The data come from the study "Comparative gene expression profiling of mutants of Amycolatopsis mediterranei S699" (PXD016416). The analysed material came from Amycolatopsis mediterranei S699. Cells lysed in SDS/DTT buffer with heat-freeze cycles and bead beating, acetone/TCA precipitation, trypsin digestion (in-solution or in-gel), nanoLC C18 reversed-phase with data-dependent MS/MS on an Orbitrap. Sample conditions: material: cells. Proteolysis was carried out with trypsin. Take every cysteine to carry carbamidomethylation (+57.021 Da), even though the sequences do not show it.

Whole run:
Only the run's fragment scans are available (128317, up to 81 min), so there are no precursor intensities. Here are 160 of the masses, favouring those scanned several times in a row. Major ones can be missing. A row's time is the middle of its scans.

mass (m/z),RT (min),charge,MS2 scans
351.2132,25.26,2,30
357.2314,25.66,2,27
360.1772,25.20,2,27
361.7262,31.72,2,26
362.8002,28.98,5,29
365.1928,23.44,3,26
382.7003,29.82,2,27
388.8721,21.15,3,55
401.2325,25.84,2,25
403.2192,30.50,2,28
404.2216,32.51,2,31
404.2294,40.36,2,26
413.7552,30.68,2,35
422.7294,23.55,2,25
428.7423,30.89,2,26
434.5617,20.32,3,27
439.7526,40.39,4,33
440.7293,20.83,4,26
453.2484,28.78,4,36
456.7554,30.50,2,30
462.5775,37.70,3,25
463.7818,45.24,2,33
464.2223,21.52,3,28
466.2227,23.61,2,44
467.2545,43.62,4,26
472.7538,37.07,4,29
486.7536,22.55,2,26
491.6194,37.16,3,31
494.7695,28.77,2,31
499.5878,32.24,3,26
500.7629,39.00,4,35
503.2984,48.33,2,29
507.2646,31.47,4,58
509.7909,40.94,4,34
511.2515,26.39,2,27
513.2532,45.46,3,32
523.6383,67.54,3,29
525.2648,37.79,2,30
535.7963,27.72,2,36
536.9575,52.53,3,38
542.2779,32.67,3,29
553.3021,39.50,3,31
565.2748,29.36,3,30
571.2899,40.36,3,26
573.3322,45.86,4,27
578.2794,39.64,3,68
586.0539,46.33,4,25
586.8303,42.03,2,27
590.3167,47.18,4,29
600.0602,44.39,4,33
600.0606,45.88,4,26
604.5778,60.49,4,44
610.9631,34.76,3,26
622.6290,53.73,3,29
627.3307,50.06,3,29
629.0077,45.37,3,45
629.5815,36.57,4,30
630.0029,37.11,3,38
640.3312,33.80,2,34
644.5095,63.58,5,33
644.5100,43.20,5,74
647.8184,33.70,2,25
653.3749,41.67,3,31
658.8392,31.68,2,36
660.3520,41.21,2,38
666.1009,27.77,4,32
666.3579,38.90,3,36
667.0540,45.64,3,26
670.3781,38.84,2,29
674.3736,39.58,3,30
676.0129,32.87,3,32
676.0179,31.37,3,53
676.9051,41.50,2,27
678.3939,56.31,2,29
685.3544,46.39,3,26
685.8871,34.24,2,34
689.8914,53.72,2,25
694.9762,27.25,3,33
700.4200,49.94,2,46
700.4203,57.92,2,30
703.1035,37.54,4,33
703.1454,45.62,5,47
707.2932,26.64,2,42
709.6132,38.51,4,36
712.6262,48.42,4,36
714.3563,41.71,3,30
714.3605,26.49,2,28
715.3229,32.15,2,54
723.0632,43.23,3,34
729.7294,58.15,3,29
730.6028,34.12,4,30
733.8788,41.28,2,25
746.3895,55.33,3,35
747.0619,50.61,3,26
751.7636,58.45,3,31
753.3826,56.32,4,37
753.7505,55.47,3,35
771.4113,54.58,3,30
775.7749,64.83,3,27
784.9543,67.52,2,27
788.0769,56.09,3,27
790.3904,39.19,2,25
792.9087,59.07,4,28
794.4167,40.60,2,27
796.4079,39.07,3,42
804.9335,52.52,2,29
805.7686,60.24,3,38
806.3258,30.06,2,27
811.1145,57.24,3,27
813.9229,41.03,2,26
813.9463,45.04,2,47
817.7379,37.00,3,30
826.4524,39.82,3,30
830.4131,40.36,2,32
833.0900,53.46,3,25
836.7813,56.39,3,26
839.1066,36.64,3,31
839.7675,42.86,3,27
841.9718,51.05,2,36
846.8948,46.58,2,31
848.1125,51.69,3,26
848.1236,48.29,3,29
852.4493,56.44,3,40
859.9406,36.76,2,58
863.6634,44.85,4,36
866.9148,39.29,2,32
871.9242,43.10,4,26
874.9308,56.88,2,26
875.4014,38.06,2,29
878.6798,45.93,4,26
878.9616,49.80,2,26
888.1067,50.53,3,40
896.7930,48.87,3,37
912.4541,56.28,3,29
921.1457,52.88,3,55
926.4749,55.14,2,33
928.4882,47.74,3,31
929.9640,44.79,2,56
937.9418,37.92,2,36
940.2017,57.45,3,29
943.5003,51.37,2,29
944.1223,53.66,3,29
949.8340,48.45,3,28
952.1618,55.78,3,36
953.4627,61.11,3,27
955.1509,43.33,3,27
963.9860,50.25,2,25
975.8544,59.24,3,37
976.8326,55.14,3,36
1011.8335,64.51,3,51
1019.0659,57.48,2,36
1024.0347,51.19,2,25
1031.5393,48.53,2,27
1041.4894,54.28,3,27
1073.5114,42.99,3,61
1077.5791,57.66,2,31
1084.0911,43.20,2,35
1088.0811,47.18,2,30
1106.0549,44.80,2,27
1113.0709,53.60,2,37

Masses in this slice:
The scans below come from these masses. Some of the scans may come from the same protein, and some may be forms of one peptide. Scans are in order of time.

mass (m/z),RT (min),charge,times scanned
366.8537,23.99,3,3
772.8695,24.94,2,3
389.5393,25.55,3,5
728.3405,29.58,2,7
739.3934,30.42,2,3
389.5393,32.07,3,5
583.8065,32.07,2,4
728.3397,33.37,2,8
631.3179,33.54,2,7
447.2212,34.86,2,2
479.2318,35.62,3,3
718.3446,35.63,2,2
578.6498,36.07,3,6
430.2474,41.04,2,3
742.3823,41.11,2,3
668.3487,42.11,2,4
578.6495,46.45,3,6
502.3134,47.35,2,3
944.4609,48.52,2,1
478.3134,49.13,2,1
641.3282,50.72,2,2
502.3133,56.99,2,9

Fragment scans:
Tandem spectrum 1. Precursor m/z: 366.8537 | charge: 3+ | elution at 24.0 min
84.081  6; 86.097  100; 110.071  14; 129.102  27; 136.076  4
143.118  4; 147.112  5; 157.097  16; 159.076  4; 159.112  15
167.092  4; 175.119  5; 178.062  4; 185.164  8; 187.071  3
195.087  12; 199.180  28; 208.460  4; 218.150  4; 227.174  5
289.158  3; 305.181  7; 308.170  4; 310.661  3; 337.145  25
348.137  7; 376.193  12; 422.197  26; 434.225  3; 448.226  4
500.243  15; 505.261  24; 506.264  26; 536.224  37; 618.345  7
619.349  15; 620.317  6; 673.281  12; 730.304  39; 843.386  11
Call: VGVIGHCSGGR
Reliability: 99%
Alternative assignments: -
Assignments: [(86.10, "L/I immonium"), (110.07, "H immonium"), (129.10, "a2"), (157.10, "b2"), (167.09, "int GH-CO"), (175.12, "y1"), (195.09, "int GH"), (289.16, "y3"), (308.17, "int IGH"), (337.15, "y6(2+)"), (376.19, "y4"), (422.20, "y8(2+)"), (500.24, "y10(2+)"), (536.22, "y5"), (673.28, "y6"), (730.30, "y7"), (843.39, "y8")]

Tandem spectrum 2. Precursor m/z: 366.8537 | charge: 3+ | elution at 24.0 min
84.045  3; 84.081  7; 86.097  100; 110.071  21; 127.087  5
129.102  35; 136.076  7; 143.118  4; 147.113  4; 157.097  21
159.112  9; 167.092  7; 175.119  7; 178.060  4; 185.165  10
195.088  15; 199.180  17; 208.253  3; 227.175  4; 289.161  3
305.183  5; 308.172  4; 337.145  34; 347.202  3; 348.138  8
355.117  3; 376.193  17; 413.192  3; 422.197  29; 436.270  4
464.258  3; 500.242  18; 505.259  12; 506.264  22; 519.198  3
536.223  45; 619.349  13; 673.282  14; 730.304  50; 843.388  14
The same precursor as scan 1 and at about the same time. Shared peaks include scan 1's y4, y5, y6, y6(2+), y7, y8, y8(2+) and y10(2+).
Call: VGVIGHCSGGR
Reliability: 99%
Alternative assignments: -
Assignments: [(86.10, "L/I immonium"), (110.07, "H immonium"), (129.10, "a2"), (157.10, "b2"), (167.09, "int GH-CO"), (175.12, "y1"), (195.09, "int GH"), (289.16, "y3"), (308.17, "int IGH"), (337.15, "y6(2+)"), (355.12, "int GHC"), (376.19, "y4"), (413.19, "y8-H2O(2+)"), (422.20, "y8(2+)"), (500.24, "y10(2+)"), (519.20, "y5-NH3"), (536.22, "y5"), (673.28, "y6"), (730.30, "y7"), (843.39, "y8")]

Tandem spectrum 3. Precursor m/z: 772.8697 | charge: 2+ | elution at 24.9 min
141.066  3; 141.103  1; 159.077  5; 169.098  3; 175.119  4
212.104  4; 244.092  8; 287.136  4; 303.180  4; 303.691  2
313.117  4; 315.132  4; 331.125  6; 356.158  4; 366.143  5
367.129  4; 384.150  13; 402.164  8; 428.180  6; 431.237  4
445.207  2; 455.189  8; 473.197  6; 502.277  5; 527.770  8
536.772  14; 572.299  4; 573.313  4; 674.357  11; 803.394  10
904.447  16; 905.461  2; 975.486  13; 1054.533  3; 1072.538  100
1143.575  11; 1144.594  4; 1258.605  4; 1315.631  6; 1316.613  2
Call: ASAGDAPATETAAQGAR
Reliability: 99%
Alternative assignments: -
Assignments: [(141.07, "b2-H2O"), (141.10, "int AP-CO"), (159.08, "b2"), (169.10, "int AP"), (175.12, "y1"), (212.10, "b3-H2O"), (244.09, "int AGD"), (287.14, "b4"), (303.18, "y3"), (315.13, "int AGDA"), (331.13, "int SAGD"), (384.15, "b5-H2O"), (402.16, "b5"), (431.24, "y4"), (445.21, "a6"), (455.19, "b6-H2O"), (473.20, "b6"), (502.28, "y5"), (527.77, "y11-H2O(2+)"), (536.77, "y11(2+)"), (572.30, "y12(2+)"), (573.31, "y6"), (674.36, "y7"), (803.39, "y8"), (904.45, "y9"), (975.49, "y10"), (1054.53, "y11-H2O"), (1072.54, "y11"), (1143.58, "y12"), (1258.61, "y13"), (1315.63, "y14")]

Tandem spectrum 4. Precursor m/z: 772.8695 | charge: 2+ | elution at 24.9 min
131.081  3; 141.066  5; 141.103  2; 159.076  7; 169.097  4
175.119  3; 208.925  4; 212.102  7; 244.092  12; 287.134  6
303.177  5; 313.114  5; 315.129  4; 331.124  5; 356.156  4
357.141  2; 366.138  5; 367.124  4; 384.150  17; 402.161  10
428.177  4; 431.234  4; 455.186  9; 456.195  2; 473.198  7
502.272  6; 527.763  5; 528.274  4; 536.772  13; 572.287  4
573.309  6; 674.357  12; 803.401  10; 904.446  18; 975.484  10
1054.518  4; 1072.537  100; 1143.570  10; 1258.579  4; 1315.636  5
Same precursor as scan 3 and at about the same time. The peaks in common include scan 3's y7, y8, y9, y10, y11, y11(2+), y12 and y12(2+).
Call: ASAGDAPATETAAQGAR
Reliability: 99%
Alternative assignments: -
Assignments: [(131.08, "a2"), (141.07, "b2-H2O"), (141.10, "int AP-CO"), (159.08, "b2"), (169.10, "int AP"), (175.12, "y1"), (212.10, "b3-H2O"), (244.09, "int AGD"), (287.13, "b4"), (303.18, "y3"), (315.13, "int AGDA"), (331.12, "int SAGD"), (384.15, "b5-H2O"), (402.16, "b5"), (431.23, "y4"), (455.19, "b6-H2O"), (473.20, "b6"), (502.27, "y5"), (527.76, "y11-H2O(2+)"), (536.77, "y11(2+)"), (572.29, "y12(2+)"), (573.31, "y6"), (674.36, "y7"), (803.40, "y8"), (904.45, "y9"), (975.48, "y10"), (1054.52, "y11-H2O"), (1072.54, "y11"), (1143.57, "y12")]

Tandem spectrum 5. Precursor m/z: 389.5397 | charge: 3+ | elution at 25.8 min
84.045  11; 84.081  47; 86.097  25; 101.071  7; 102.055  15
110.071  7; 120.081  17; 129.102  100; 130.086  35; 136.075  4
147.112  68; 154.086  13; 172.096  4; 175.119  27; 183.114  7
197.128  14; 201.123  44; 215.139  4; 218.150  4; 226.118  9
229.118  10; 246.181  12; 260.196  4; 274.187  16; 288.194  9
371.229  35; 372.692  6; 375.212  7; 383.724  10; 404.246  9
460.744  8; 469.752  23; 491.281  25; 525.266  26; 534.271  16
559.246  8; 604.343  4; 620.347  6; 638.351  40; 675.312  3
Call: VEGDKFSGTVK
Reliability: 99%
Alternative assignments: -
Assignments: [(84.05, "E-H2O immonium"), (84.08, "K-NH3 immonium"), (102.06, "E immonium"), (120.08, "F immonium"), (129.10, "y1-H2O"), (130.09, "y1-NH3"), (147.11, "y1"), (201.12, "a2"), (229.12, "b2"), (246.18, "y2"), (375.21, "y7-NH3(2+)"), (383.72, "y7(2+)"), (404.25, "y4"), (460.74, "y9-H2O(2+)"), (469.75, "y9(2+)"), (491.28, "y5"), (525.27, "y10-H2O(2+)"), (534.27, "y10(2+)"), (638.35, "y6")]

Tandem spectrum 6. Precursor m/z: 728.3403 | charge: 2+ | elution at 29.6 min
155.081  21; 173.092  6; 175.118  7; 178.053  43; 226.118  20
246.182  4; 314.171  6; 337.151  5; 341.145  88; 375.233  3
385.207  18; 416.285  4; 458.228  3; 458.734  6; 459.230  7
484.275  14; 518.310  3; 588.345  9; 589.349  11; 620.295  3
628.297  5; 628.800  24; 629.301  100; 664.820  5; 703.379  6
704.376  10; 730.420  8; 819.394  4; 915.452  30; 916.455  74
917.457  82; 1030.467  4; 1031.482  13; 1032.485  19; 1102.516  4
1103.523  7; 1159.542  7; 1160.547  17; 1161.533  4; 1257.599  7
Call: EAPGADPDDAAATVR
Reliability: 90%
Alternative assignments: -
Assignments: [(173.09, "a2"), (175.12, "y1"), (337.15, "b4-H2O"), (375.23, "y3"), (458.23, "y9(2+)"), (588.35, "y6"), (628.30, "y13(2+)"), (915.45, "y9")]

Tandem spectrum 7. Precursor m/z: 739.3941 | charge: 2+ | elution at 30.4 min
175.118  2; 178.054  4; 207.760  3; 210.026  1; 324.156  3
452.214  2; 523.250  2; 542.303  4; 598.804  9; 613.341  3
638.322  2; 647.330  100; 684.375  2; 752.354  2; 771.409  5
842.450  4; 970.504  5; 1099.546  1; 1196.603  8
Call: LAPPEGAASAAPAAQR
Reliability: 99%
Alternative assignments: -
Assignments: [(175.12, "y1"), (324.16, "int PPE"), (452.21, "int PPEGA"), (523.25, "int PPEGAA"), (542.30, "y5"), (598.80, "y13(2+)"), (613.34, "y6"), (638.32, "y14-H2O(2+)"), (647.33, "y14(2+)"), (684.38, "y7"), (771.41, "y8"), (842.45, "y9"), (970.50, "y11"), (1099.55, "y12"), (1196.60, "y13")]

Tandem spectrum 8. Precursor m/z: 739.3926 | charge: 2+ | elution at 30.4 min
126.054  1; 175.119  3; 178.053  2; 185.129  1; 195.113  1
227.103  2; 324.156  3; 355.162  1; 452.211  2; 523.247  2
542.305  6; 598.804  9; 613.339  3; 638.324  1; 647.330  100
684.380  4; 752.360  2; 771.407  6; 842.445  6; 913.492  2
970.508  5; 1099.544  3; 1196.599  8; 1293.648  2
The same precursor as scan 7 and at about the same time. Recurring here: that scan's y7, y8, y9, y11, y12, y13, y13(2+) and y14(2+).
Call: LAPPEGAASAAPAAQR
Reliability: 99%
Alternative assignments: -
Assignments: [(175.12, "y1"), (185.13, "b2"), (195.11, "int PP"), (227.10, "int PE"), (324.16, "int PPE"), (355.16, "int PEGA"), (452.21, "int PPEGA"), (523.25, "int PPEGAA"), (542.31, "y5"), (598.80, "y13(2+)"), (613.34, "y6"), (638.32, "y14-H2O(2+)"), (647.33, "y14(2+)"), (684.38, "y7"), (771.41, "y8"), (842.45, "y9"), (913.49, "y10"), (970.51, "y11"), (1099.54, "y12"), (1196.60, "y13"), (1293.65, "y14")]

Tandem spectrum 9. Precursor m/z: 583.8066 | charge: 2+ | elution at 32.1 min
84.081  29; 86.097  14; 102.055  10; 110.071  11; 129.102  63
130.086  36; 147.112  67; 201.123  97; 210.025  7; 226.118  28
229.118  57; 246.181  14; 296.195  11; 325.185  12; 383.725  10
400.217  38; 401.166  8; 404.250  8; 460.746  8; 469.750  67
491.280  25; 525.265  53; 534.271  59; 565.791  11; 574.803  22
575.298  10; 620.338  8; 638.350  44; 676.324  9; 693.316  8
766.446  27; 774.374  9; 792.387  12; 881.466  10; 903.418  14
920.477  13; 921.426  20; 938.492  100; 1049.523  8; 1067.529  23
The same neutral mass as scan 5, at another charge, but 6 min later. Shared peaks include that scan's y1, y2, y4, y5, y6, y7(2+), y9(2+) and y10(2+).
Call: VEGDKFSGTVK
Reliability: 99%
Alternative assignments: -
Assignments: [(84.08, "K-NH3 immonium"), (102.06, "E immonium"), (129.10, "y1-H2O"), (130.09, "y1-NH3"), (147.11, "y1"), (201.12, "a2"), (229.12, "b2"), (246.18, "y2"), (383.73, "y7(2+)"), (401.17, "b4"), (404.25, "y4"), (460.75, "y9-H2O(2+)"), (469.75, "y9(2+)"), (491.28, "y5"), (525.27, "y10-H2O(2+)"), (534.27, "y10(2+)"), (574.80, "precursor-H2O(2+)"), (620.34, "y6-H2O"), (638.35, "y6"), (676.32, "b6"), (766.45, "y7"), (881.47, "y8"), (903.42, "b9-H2O"), (920.48, "y9-H2O"), (921.43, "b9"), (938.49, "y9"), (1049.52, "y10-H2O"), (1067.53, "y10")]

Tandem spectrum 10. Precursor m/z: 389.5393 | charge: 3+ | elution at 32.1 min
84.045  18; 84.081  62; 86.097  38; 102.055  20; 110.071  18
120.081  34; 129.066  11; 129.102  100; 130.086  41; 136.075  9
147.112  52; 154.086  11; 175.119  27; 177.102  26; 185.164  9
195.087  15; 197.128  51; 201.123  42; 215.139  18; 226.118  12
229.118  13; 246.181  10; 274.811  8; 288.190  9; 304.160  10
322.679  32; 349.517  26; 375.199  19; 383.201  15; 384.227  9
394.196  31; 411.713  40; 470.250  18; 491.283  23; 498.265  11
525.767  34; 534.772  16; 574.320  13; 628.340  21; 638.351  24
Same precursor as scan 5, but 6 min later. Shared peaks include that scan's b2, y1, y2, y5 and y6.
Call: VEGDKFSGTVK
Reliability: 99%
Alternative assignments: -
Assignments: [(84.05, "E-H2O immonium"), (84.08, "K-NH3 immonium"), (102.06, "E immonium"), (120.08, "F immonium"), (129.10, "y1-H2O"), (130.09, "y1-NH3"), (147.11, "y1"), (201.12, "a2"), (229.12, "b2"), (246.18, "y2"), (491.28, "y5"), (638.35, "y6")]

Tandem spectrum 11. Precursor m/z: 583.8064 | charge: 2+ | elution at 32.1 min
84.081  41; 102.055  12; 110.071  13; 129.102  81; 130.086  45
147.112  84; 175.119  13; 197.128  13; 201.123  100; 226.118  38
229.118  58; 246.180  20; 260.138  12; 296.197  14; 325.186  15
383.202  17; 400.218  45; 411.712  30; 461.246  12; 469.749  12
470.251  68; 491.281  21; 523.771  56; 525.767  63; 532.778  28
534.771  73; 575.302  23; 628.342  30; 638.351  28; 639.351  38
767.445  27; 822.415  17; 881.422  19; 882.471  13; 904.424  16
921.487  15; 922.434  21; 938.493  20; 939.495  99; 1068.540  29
Same precursor as scan 9 and at about the same time. Recurring here: that scan's b2, y1, y2, y5, y6, y9 and y9(2+).
Call: VEGDKFSGTVK
Reliability: 99%
Alternative assignments: -
Assignments: [(84.08, "K-NH3 immonium"), (102.06, "E immonium"), (129.10, "y1-H2O"), (130.09, "y1-NH3"), (147.11, "y1"), (201.12, "a2"), (229.12, "b2"), (246.18, "y2"), (469.75, "y9(2+)"), (491.28, "y5"), (638.35, "y6"), (938.49, "y9")]

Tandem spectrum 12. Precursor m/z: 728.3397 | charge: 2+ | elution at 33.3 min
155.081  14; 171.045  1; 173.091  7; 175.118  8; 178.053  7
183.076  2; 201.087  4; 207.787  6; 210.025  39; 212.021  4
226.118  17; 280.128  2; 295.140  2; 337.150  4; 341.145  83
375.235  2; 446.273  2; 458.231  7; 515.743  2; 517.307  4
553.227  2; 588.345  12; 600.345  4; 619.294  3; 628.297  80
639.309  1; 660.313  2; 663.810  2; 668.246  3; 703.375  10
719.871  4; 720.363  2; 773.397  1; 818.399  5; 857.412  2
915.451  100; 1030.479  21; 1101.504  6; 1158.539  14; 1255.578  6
Same precursor as scan 6, but 4 min later. Recurring here: that scan's y1, y3, y6, y9, y9(2+) and y13(2+).
Call: EAPGADPDDAAATVR
Reliability: 99%
Alternative assignments: -
Assignments: [(155.08, "int PG"), (173.09, "a2"), (175.12, "y1"), (183.08, "b2-H2O"), (201.09, "b2"), (226.12, "int APG"), (280.13, "b3-H2O"), (337.15, "b4-H2O"), (341.15, "int PGAD"), (375.24, "y3"), (446.27, "y4"), (458.23, "y9(2+)"), (515.74, "y10(2+)"), (517.31, "y5"), (553.23, "int PGADPD"), (588.35, "y6"), (619.29, "y13-H2O(2+)"), (628.30, "y13(2+)"), (663.81, "y14(2+)"), (703.38, "y7"), (818.40, "y8"), (915.45, "y9"), (1030.48, "y10"), (1101.50, "y11"), (1158.54, "y12"), (1255.58, "y13")]

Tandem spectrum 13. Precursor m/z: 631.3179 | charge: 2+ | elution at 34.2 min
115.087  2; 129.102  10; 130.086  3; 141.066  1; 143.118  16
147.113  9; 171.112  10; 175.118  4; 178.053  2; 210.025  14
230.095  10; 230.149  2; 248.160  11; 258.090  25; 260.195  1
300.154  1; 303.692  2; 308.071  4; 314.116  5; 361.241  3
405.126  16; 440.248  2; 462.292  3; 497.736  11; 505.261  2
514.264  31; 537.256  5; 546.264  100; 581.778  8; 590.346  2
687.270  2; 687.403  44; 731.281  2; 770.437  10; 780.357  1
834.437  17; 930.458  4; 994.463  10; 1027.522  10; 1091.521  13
Call: VAPCM(ox)PGATLTK
Reliability: 99%
Alternative assignments: -
Assignments: [(129.10, "y1-H2O"), (130.09, "y1-NH3"), (143.12, "a2"), (147.11, "y1"), (171.11, "b2"), (230.10, "int PC-CO"), (230.15, "y2-H2O"), (248.16, "y2"), (258.09, "int PC"), (308.07, "int CM(ox)"), (361.24, "y3"), (405.13, "int PCM(ox)"), (440.25, "int PGATL"), (462.29, "y4"), (497.74, "y9(2+)"), (514.26, "y10-CH4SO(2+)"), (537.26, "y10-H2O(2+)"), (546.26, "y10(2+)"), (581.78, "y11(2+)"), (590.35, "y6"), (687.40, "y7"), (770.44, "y8-CH4SO"), (834.44, "y8"), (994.46, "y9"), (1027.52, "y10-CH4SO"), (1091.52, "y10")]

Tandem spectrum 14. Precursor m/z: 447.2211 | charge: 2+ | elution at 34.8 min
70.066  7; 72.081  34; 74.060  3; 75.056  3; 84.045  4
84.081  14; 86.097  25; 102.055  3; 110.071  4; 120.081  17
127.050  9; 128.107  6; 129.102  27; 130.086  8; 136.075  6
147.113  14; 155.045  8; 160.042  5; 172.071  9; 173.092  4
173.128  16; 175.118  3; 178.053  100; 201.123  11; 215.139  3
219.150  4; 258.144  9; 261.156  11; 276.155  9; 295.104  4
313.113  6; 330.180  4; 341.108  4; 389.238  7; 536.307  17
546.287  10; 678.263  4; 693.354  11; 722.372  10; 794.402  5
Call: GNGEFLEK
Reliability: 99%
Alternative assignments: -
Assignments: [(84.05, "E-H2O immonium"), (84.08, "K-NH3 immonium"), (86.10, "L/I immonium"), (102.06, "E immonium"), (120.08, "F immonium"), (129.10, "y1-H2O"), (130.09, "y1-NH3"), (147.11, "y1"), (155.05, "b2-NH3"), (172.07, "b2"), (258.14, "y2-H2O"), (276.16, "y2"), (341.11, "b4-NH3"), (389.24, "y3"), (536.31, "y4"), (722.37, "y6")]

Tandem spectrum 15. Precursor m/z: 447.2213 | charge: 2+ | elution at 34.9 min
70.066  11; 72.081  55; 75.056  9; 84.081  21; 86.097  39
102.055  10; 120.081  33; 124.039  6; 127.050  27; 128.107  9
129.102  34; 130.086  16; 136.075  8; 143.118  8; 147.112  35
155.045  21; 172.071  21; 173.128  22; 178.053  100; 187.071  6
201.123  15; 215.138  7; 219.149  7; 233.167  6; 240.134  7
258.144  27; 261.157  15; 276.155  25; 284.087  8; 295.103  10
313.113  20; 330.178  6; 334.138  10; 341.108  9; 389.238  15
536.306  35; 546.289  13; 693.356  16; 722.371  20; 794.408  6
The same precursor as scan 14 and at about the same time. Shared peaks include that scan's b2, y1, y2, y3, y4 and y6.
Call: GNGEFLEK
Reliability: 99%
Alternative assignments: -
Assignments: [(84.08, "K-NH3 immonium"), (86.10, "L/I immonium"), (102.06, "E immonium"), (120.08, "F immonium"), (129.10, "y1-H2O"), (130.09, "y1-NH3"), (147.11, "y1"), (155.05, "b2-NH3"), (172.07, "b2"), (258.14, "y2-H2O"), (276.16, "y2"), (334.14, "int GEF"), (341.11, "b4-NH3"), (389.24, "y3"), (536.31, "y4"), (722.37, "y6")]

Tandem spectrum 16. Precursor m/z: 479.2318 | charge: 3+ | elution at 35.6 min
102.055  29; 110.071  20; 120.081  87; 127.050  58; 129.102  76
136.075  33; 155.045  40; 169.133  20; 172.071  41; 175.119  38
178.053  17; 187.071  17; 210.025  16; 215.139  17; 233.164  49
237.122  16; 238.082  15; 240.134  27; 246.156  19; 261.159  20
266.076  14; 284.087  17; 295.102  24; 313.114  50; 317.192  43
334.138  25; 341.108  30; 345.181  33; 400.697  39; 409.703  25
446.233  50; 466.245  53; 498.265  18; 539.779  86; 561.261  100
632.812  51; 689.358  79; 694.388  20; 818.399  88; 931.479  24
Relative to scan 15, the neutral mass is about 542.25 Da heavier. Shared peaks include that scan's b2. Shifted by that mass: that scan's y1 to 689.36 (y6 here), y2 to 818.40 (y7 here), y3 to 931.48 (y8 here).
Call: GNGEFLEKDEAAR
Reliability: 99%
Alternative assignments: -
Assignments: [(102.06, "E immonium"), (120.08, "F immonium"), (155.05, "b2-NH3"), (172.07, "b2"), (175.12, "y1"), (187.07, "int GE"), (233.16, "int FL-CO"), (246.16, "y2"), (261.16, "int FL"), (317.19, "y3"), (334.14, "int GEF"), (341.11, "b4-NH3"), (345.18, "y6(2+)"), (400.70, "y7-H2O(2+)"), (409.70, "y7(2+)"), (446.23, "y4"), (466.25, "y8(2+)"), (539.78, "y9(2+)"), (561.26, "y5"), (632.81, "y11(2+)"), (689.36, "y6"), (818.40, "y7"), (931.48, "y8")]

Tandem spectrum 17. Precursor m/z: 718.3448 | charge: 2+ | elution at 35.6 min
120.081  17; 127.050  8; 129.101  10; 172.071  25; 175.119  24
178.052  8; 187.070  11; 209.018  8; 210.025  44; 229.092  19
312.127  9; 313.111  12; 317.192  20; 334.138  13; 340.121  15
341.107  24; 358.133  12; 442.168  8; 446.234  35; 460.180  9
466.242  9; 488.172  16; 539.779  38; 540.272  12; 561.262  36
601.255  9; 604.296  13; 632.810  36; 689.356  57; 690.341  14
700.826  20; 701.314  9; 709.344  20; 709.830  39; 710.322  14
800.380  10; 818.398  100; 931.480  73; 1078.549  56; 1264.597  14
Same neutral mass as scan 16, at another charge and at about the same time. The peaks in common include scan 16's y4, y5, y6, y7, y8, y8(2+), y9(2+) and y11(2+).
Call: GNGEFLEKDEAAR
Reliability: 99%
Alternative assignments: -
Assignments: [(120.08, "F immonium"), (172.07, "b2"), (175.12, "y1"), (187.07, "int GE"), (229.09, "b3"), (317.19, "y3"), (334.14, "int GEF"), (340.12, "b4-H2O"), (341.11, "b4-NH3"), (358.13, "b4"), (446.23, "y4"), (466.24, "y8(2+)"), (488.17, "b5-NH3"), (539.78, "y9(2+)"), (561.26, "y5"), (601.26, "b6-NH3"), (604.30, "y10(2+)"), (632.81, "y11(2+)"), (689.36, "y6"), (709.34, "precursor-H2O(2+)"), (709.83, "precursor-NH3(2+)"), (800.38, "y7-H2O"), (818.40, "y7"), (931.48, "y8"), (1078.55, "y9")]

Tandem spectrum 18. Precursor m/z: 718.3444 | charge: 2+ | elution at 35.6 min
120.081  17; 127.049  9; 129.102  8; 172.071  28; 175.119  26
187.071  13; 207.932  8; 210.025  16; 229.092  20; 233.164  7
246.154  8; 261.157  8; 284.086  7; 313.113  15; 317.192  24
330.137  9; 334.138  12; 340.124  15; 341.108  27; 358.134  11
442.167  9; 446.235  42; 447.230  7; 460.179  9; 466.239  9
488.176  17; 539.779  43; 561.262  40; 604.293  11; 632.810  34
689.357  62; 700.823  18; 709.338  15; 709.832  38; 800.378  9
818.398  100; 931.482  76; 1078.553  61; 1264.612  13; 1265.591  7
The same neutral mass as scan 16, in a different charge state and at about the same time. Recurring here: scan 16's y3, y4, y5, y6, y7, y8, y9(2+) and y11(2+).
Call: GNGEFLEKDEAAR
Reliability: 99%
Alternative assignments: -
Assignments: [(120.08, "F immonium"), (172.07, "b2"), (175.12, "y1"), (187.07, "int GE"), (229.09, "b3"), (233.16, "int FL-CO"), (246.15, "y2"), (261.16, "int FL"), (317.19, "y3"), (330.14, "a4"), (334.14, "int GEF"), (340.12, "b4-H2O"), (341.11, "b4-NH3"), (358.13, "b4"), (446.24, "y4"), (488.18, "b5-NH3"), (539.78, "y9(2+)"), (561.26, "y5"), (604.29, "y10(2+)"), (632.81, "y11(2+)"), (689.36, "y6"), (709.34, "precursor-H2O(2+)"), (709.83, "precursor-NH3(2+)"), (818.40, "y7"), (931.48, "y8"), (1078.55, "y9"), (1264.61, "y11")]

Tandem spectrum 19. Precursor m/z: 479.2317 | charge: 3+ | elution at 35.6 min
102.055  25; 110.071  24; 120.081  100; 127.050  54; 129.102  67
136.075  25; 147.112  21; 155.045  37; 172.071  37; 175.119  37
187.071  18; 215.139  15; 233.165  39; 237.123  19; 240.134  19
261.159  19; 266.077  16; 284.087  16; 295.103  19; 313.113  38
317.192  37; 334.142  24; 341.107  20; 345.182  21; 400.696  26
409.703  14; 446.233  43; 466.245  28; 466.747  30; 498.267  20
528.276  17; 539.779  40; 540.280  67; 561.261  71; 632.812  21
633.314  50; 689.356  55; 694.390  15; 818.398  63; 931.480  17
The same precursor as scan 16 and at about the same time. The peaks in common include that scan's y6, y6(2+), y7, y7(2+), y8, y8(2+), y9(2+) and y11(2+).
Call: GNGEFLEKDEAAR
Reliability: 99%
Alternative assignments: -
Assignments: [(102.06, "E immonium"), (120.08, "F immonium"), (155.05, "b2-NH3"), (172.07, "b2"), (175.12, "y1"), (187.07, "int GE"), (233.17, "int FL-CO"), (261.16, "int FL"), (317.19, "y3"), (334.14, "int GEF"), (341.11, "b4-NH3"), (345.18, "y6(2+)"), (400.70, "y7-H2O(2+)"), (409.70, "y7(2+)"), (446.23, "y4"), (466.25, "y8(2+)"), (466.75, "y8(2+) 13C"), (539.78, "y9(2+)"), (561.26, "y5"), (632.81, "y11(2+)"), (689.36, "y6"), (818.40, "y7"), (931.48, "y8")]

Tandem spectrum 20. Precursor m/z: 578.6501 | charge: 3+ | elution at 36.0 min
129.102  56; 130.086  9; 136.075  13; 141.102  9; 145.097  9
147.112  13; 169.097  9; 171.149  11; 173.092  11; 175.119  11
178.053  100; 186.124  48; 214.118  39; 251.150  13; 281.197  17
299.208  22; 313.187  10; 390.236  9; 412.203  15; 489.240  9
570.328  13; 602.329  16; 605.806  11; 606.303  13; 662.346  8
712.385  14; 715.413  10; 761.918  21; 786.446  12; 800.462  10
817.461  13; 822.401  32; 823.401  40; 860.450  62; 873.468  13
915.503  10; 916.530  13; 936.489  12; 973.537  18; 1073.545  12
Call: GGVVVIHHLPGYDAATK
Reliability: 90%
Alternative assignments: -
Assignments: [(129.10, "y1-H2O"), (130.09, "y1-NH3"), (136.08, "Y immonium"), (147.11, "y1"), (186.12, "a3"), (214.12, "b3"), (313.19, "b4"), (390.24, "y4"), (822.40, "y8")]

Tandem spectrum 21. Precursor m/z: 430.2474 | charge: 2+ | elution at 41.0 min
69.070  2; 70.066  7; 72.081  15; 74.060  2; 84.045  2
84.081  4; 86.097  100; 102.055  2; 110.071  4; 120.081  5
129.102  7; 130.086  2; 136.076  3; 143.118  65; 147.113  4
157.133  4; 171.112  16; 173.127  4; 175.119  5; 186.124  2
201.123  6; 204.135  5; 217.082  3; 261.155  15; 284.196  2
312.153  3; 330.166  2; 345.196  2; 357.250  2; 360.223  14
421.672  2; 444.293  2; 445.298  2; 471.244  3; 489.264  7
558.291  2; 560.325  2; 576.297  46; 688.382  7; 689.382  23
Call: GLISEVGGK
Reliability: 99%
Alternative assignments: -
Assignments: [(72.08, "V immonium"), (84.05, "E-H2O immonium"), (84.08, "K-NH3 immonium"), (86.10, "L/I immonium"), (102.06, "E immonium"), (129.10, "y1-H2O"), (130.09, "y1-NH3"), (143.12, "a2"), (147.11, "y1"), (171.11, "b2"), (173.13, "int IS-CO"), (186.12, "y2-H2O"), (201.12, "int IS"), (204.14, "y2"), (217.08, "int SE"), (261.16, "y3"), (284.20, "b3"), (312.15, "int ISE-H2O"), (330.17, "int ISE"), (345.20, "y7(2+)"), (360.22, "y4"), (489.26, "y5"), (558.29, "y6-H2O"), (576.30, "y6"), (689.38, "y7")]

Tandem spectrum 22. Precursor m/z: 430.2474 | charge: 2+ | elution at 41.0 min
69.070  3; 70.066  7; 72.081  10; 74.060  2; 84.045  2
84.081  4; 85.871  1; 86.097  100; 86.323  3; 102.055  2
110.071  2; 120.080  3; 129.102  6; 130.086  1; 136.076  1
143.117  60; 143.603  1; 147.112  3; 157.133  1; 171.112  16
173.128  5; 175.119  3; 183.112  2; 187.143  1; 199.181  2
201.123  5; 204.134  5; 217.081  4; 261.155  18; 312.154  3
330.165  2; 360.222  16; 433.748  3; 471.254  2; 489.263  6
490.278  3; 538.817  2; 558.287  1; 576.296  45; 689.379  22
Same precursor as scan 21 and at about the same time. Recurring here: that scan's b2, y1, y2, y3, y4, y5, y6 and y7.
Call: GLISEVGGK
Reliability: 99%
Alternative assignments: -
Assignments: [(72.08, "V immonium"), (84.05, "E-H2O immonium"), (84.08, "K-NH3 immonium"), (86.10, "L/I immonium"), (102.06, "E immonium"), (129.10, "y1-H2O"), (130.09, "y1-NH3"), (143.12, "a2"), (147.11, "y1"), (171.11, "b2"), (173.13, "int IS-CO"), (183.11, "int IS-H2O"), (201.12, "int IS"), (204.13, "y2"), (217.08, "int SE"), (261.16, "y3"), (312.15, "int ISE-H2O"), (330.17, "int ISE"), (360.22, "y4"), (471.25, "y5-H2O"), (489.26, "y5"), (558.29, "y6-H2O"), (576.30, "y6"), (689.38, "y7")]

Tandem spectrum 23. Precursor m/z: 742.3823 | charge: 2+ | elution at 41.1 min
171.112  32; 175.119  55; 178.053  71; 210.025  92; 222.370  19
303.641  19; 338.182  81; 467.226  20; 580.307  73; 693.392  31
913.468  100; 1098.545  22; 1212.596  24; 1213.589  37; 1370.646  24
Call: IGTGGGQGYILEYR
Reliability: 99%
Alternative assignments: -
Assignments: [(171.11, "b2"), (175.12, "y1"), (338.18, "y2"), (467.23, "y3"), (580.31, "y4"), (693.39, "y5"), (913.47, "y7"), (1098.55, "y9"), (1212.60, "y11"), (1370.65, "y13")]

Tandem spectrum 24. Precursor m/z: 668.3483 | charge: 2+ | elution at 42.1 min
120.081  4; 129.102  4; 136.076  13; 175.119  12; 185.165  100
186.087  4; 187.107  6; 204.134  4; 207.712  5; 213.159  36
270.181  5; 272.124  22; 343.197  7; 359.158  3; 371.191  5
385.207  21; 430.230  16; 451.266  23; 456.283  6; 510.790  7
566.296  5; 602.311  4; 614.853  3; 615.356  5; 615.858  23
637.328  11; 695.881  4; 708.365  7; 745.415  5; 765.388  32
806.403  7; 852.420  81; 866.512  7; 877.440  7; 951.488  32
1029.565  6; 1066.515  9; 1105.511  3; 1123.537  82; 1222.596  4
Call: LVGDVSGAADYLR
Reliability: 99%
Alternative assignments: -
Assignments: [(136.08, "Y immonium"), (175.12, "y1"), (185.17, "a2"), (187.11, "int VS"), (213.16, "b2"), (270.18, "b3"), (272.12, "int VGD"), (359.16, "int GDVS"), (371.19, "int VGDV"), (385.21, "b4"), (451.27, "y3"), (566.30, "y4"), (637.33, "y5"), (708.37, "y6"), (765.39, "y7"), (852.42, "y8"), (951.49, "y9"), (1066.52, "y10"), (1123.54, "y11"), (1222.60, "y12")]
Likely interfering peptide: ANVTKPVVGYVAGFTAPEGK/3 at m/z 669.03, with b2 186.09, y2 204.13, y4 430.23, y6 602.31, y8 806.40, b9 866.51, y9 877.44, b10 1029.57

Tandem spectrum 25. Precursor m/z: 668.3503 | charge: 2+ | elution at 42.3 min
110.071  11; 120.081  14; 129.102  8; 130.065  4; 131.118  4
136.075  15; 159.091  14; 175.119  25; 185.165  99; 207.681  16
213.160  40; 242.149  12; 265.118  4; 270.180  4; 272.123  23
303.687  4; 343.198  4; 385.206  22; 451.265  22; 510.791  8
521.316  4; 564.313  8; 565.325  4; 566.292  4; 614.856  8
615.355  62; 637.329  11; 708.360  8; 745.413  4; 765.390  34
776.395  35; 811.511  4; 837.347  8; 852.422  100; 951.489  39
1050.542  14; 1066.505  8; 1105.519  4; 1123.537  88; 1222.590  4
The same precursor as scan 24 and at about the same time. Recurring here: that scan's y4, y5, y6, y7, y8, y9, y10 and y11.
Call: LVGDVSGAADYLR
Reliability: 99%
Alternative assignments: -
Assignments: [(136.08, "Y immonium"), (175.12, "y1"), (185.17, "a2"), (213.16, "b2"), (270.18, "b3"), (272.12, "int VGD"), (385.21, "b4"), (451.27, "y3"), (566.29, "y4"), (637.33, "y5"), (708.36, "y6"), (765.39, "y7"), (852.42, "y8"), (951.49, "y9"), (1066.51, "y10"), (1105.52, "y11-H2O"), (1123.54, "y11")]

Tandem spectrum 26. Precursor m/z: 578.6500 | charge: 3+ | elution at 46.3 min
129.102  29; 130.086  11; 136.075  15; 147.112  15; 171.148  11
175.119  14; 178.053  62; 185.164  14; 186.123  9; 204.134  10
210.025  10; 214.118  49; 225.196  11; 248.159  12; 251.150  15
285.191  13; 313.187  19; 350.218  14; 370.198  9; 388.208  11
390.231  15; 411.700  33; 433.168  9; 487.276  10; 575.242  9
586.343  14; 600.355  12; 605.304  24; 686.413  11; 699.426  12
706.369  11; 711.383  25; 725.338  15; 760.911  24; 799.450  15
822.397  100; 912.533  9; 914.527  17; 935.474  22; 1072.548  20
The same precursor as scan 20, but 10 min later. Shared peaks include scan 20's b3, b4, y1, y4 and y8.
Call: GGVVVIHHLPGYDAATK
Reliability: 99%
Alternative assignments: -
Assignments: [(129.10, "y1-H2O"), (130.09, "y1-NH3"), (136.08, "Y immonium"), (147.11, "y1"), (186.12, "a3"), (214.12, "b3"), (248.16, "y2"), (251.15, "int IH"), (285.19, "a4"), (313.19, "b4"), (350.22, "int VIH"), (388.21, "int IHH"), (390.23, "y4"), (411.70, "y8(2+)"), (433.17, "int PGYD"), (487.28, "int VIHH"), (575.24, "int PGYDAA"), (605.30, "y11(2+)"), (711.38, "y13(2+)"), (725.34, "y7"), (760.91, "y14(2+)"), (799.45, "b8"), (822.40, "y8"), (912.53, "b9"), (935.47, "y9"), (1072.55, "y10")]

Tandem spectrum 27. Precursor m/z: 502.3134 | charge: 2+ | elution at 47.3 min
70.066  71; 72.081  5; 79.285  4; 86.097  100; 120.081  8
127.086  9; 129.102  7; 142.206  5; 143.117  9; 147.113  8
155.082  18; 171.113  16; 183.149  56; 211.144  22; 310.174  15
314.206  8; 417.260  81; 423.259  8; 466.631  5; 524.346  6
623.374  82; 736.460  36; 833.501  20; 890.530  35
Call: LGPISLLYK
Reliability: 99%
Alternative assignments: -
Assignments: [(70.07, "P immonium"), (86.10, "L/I immonium"), (127.09, "int GP-CO"), (129.10, "y1-H2O"), (143.12, "a2"), (147.11, "y1"), (155.08, "int GP"), (171.11, "b2"), (183.15, "int PI-CO"), (211.14, "int PI"), (310.17, "y2"), (314.21, "int ISL"), (417.26, "y7(2+)"), (423.26, "y3"), (524.35, "int PISLL"), (623.37, "y5"), (736.46, "y6"), (833.50, "y7"), (890.53, "y8")]

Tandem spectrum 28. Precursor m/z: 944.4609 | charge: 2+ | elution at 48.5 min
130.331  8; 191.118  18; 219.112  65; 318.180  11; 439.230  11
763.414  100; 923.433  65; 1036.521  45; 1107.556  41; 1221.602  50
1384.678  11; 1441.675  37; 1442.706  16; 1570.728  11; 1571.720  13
Call: FAVEGYNALCPNLYTR
Reliability: 99%
Alternative assignments: -
Assignments: [(191.12, "a2"), (219.11, "b2"), (318.18, "b3"), (439.23, "y3"), (763.41, "y6"), (923.43, "y7"), (1036.52, "y8"), (1107.56, "y9"), (1221.60, "y10"), (1384.68, "y11"), (1441.68, "y12"), (1570.73, "y13"), (1571.72, "y13 13C")]

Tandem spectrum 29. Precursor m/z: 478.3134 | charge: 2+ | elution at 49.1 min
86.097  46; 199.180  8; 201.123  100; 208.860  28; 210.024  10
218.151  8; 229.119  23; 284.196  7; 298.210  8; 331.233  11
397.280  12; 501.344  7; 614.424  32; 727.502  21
Call: DIILAVIAK
Reliability: 99%
Alternative assignments: -
Assignments: [(86.10, "L/I immonium"), (201.12, "a2"), (218.15, "y2"), (229.12, "b2"), (284.20, "int LAV"), (298.21, "int ILA"), (331.23, "y3"), (397.28, "int ILAV"), (501.34, "y5"), (614.42, "y6"), (727.50, "y7")]

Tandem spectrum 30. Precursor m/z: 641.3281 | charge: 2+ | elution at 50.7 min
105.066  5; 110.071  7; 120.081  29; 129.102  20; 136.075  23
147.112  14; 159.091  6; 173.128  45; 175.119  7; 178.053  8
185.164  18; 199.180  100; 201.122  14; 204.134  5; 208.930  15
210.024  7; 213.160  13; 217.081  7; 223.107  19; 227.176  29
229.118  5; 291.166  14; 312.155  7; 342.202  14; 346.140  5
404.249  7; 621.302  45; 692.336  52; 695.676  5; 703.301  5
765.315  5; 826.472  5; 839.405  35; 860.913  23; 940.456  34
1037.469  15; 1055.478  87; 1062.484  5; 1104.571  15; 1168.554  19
Call: ILDTFAGCLSGK
Reliability: 99%
Alternative assignments: -
Assignments: [(120.08, "F immonium"), (129.10, "y1-H2O"), (147.11, "y1"), (173.13, "int LS-CO"), (199.18, "a2"), (201.12, "int LS"), (204.13, "y2"), (217.08, "int DT"), (227.18, "b2"), (229.12, "int LD"), (291.17, "y3"), (342.20, "b3"), (404.25, "y4"), (621.30, "y6"), (692.34, "y7"), (839.41, "y8"), (940.46, "y9"), (1037.47, "y10-H2O"), (1055.48, "y10"), (1168.55, "y11")]

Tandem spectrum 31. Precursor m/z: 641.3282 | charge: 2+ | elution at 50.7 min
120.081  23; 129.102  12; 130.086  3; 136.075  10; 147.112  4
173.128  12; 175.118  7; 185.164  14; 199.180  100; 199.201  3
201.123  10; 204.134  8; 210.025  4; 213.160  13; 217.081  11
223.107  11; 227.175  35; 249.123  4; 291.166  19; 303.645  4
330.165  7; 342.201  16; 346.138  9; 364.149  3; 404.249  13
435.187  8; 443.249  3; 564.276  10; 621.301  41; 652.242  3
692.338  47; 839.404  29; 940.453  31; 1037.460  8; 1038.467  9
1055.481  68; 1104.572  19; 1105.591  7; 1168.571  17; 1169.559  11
The same precursor as scan 30 and at about the same time. Recurring here: that scan's y3, y4, y6, y7, y8, y9, y10 and y11.
Call: ILDTFAGCLSGK
Reliability: 99%
Alternative assignments: -
Assignments: [(120.08, "F immonium"), (129.10, "y1-H2O"), (130.09, "y1-NH3"), (147.11, "y1"), (173.13, "int LS-CO"), (199.18, "a2"), (201.12, "int LS"), (204.13, "y2"), (217.08, "int DT"), (227.18, "b2"), (249.12, "int TF"), (291.17, "y3"), (330.17, "int LDT"), (342.20, "b3"), (346.14, "int DTF-H2O"), (364.15, "int DTF"), (404.25, "y4"), (435.19, "int DTFA"), (443.25, "b4"), (564.28, "y5"), (621.30, "y6"), (692.34, "y7"), (839.40, "y8"), (940.45, "y9"), (1037.46, "y10-H2O"), (1038.47, "y10-H2O 13C"), (1055.48, "y10"), (1168.57, "y11")]

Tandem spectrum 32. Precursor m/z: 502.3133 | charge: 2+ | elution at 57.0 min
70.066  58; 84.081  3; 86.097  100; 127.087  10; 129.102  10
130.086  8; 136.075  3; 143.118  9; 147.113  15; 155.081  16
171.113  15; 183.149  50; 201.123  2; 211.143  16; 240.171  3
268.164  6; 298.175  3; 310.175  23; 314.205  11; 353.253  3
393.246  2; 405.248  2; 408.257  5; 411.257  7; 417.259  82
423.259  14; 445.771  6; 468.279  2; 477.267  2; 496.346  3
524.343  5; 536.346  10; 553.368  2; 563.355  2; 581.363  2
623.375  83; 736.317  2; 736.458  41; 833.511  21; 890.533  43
The same precursor as scan 27, but 10 min later. Shared peaks include that scan's y1, y2, y3, y5, y6, y7, y7(2+) and y8.
Call: LGPISLLYK
Reliability: 99%
Alternative assignments: -
Assignments: [(70.07, "P immonium"), (84.08, "K-NH3 immonium"), (86.10, "L/I immonium"), (127.09, "int GP-CO"), (129.10, "y1-H2O"), (130.09, "y1-NH3"), (136.08, "Y immonium"), (143.12, "a2"), (147.11, "y1"), (155.08, "int GP"), (171.11, "b2"), (183.15, "int PI-CO"), (201.12, "int IS"), (211.14, "int PI"), (240.17, "a3"), (268.16, "b3"), (298.18, "int PIS"), (310.18, "y2"), (314.21, "int ISL"), (405.25, "y3-H2O"), (408.26, "y7-H2O(2+)"), (411.26, "int PISL"), (417.26, "y7(2+)"), (423.26, "y3"), (445.77, "y8(2+)"), (468.28, "b5"), (477.27, "int SLLY"), (524.34, "int PISLL"), (536.35, "y4"), (553.37, "a6"), (563.36, "b6-H2O"), (581.36, "b6"), (623.38, "y5"), (736.46, "y6"), (833.51, "y7"), (890.53, "y8")]

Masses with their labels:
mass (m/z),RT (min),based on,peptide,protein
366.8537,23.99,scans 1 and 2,VGVIGHCSGGR,Carboxymethylenebutenolidase (A0A9R0NZQ9)
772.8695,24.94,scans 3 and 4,ASAGDAPATETAAQGAR,Carbon monoxide dehydrogenase subunit G (A0A9R0U780)
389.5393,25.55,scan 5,VEGDKFSGTVK,Carbon monoxide dehydrogenase subunit G (A0A9R0U780)
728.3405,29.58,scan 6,EAPGADPDDAAATVR,Carboxymethylenebutenolidase (A0A9R0NZQ9)
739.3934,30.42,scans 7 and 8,LAPPEGAASAAPAAQR,Carbon monoxide dehydrogenase subunit G (A0A9R0U780)
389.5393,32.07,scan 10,VEGDKFSGTVK,Carbon monoxide dehydrogenase subunit G (A0A9R0U780)
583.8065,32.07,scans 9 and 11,VEGDKFSGTVK,Carbon monoxide dehydrogenase subunit G (A0A9R0U780)
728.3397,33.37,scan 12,EAPGADPDDAAATVR,Carboxymethylenebutenolidase (A0A9R0NZQ9)
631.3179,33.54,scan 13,VAPCM(ox)PGATLTK,Carbon monoxide dehydrogenase subunit G (A0A9R0U780)
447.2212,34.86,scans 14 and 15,GNGEFLEK,Carbon monoxide dehydrogenase subunit G (A0A9R0U780)
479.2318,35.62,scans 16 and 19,GNGEFLEKDEAAR,Carbon monoxide dehydrogenase subunit G (A0A9R0U780)
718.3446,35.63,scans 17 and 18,GNGEFLEKDEAAR,Carbon monoxide dehydrogenase subunit G (A0A9R0U780)
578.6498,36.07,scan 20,GGVVVIHHLPGYDAATK,Carboxymethylenebutenolidase (A0A9R0NZQ9)
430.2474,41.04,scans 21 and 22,GLISEVGGK,Carbon monoxide dehydrogenase subunit G (A0A9R0U780)
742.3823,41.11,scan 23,IGTGGGQGYILEYR,leuC
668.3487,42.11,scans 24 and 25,LVGDVSGAADYLR,Carboxymethylenebutenolidase (A0A9R0NZQ9)
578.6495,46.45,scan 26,GGVVVIHHLPGYDAATK,Carboxymethylenebutenolidase (A0A9R0NZQ9)
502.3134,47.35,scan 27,LGPISLLYK,Carbon monoxide dehydrogenase subunit G (A0A9R0U780)
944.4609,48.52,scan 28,FAVEGYNALCPNLYTR,Carboxymethylenebutenolidase (A0A9R0NZQ9)
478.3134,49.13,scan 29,DIILAVIAK,leuC
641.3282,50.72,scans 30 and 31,ILDTFAGCLSGK,Carbon monoxide dehydrogenase subunit G (A0A9R0U780)
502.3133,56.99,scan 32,LGPISLLYK,Carbon monoxide dehydrogenase subunit G (A0A9R0U780)

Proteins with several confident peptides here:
- Scans 1, 2, 6, 12, 20, 24, 25, 26 and 28: 5 peptides of Carboxymethylenebutenolidase (RAM_25505, A0A9R0NZQ9). These scans cover residues 34-50, 56-86, 96-108 and 117-127 of its 246 residues.
- Scans 3, 4, 5, 7, 8, 9, 10, 11, 13, 14, 15, 16, 17, 18, 19, 21, 22, 27, 30, 31 and 32: 9 peptides of Carbon monoxide dehydrogenase subunit G (RAM_09505, A0A9R0U780). These scans cover residues 26-48, 51-72 and 124-177 of its 304 residues.
- Scans 23 and 29: 2 peptides of 3-isopropylmalate dehydratase large subunit (leuC, A0A9R0NTE1). These scans cover residues 189-211 of its 477 residues.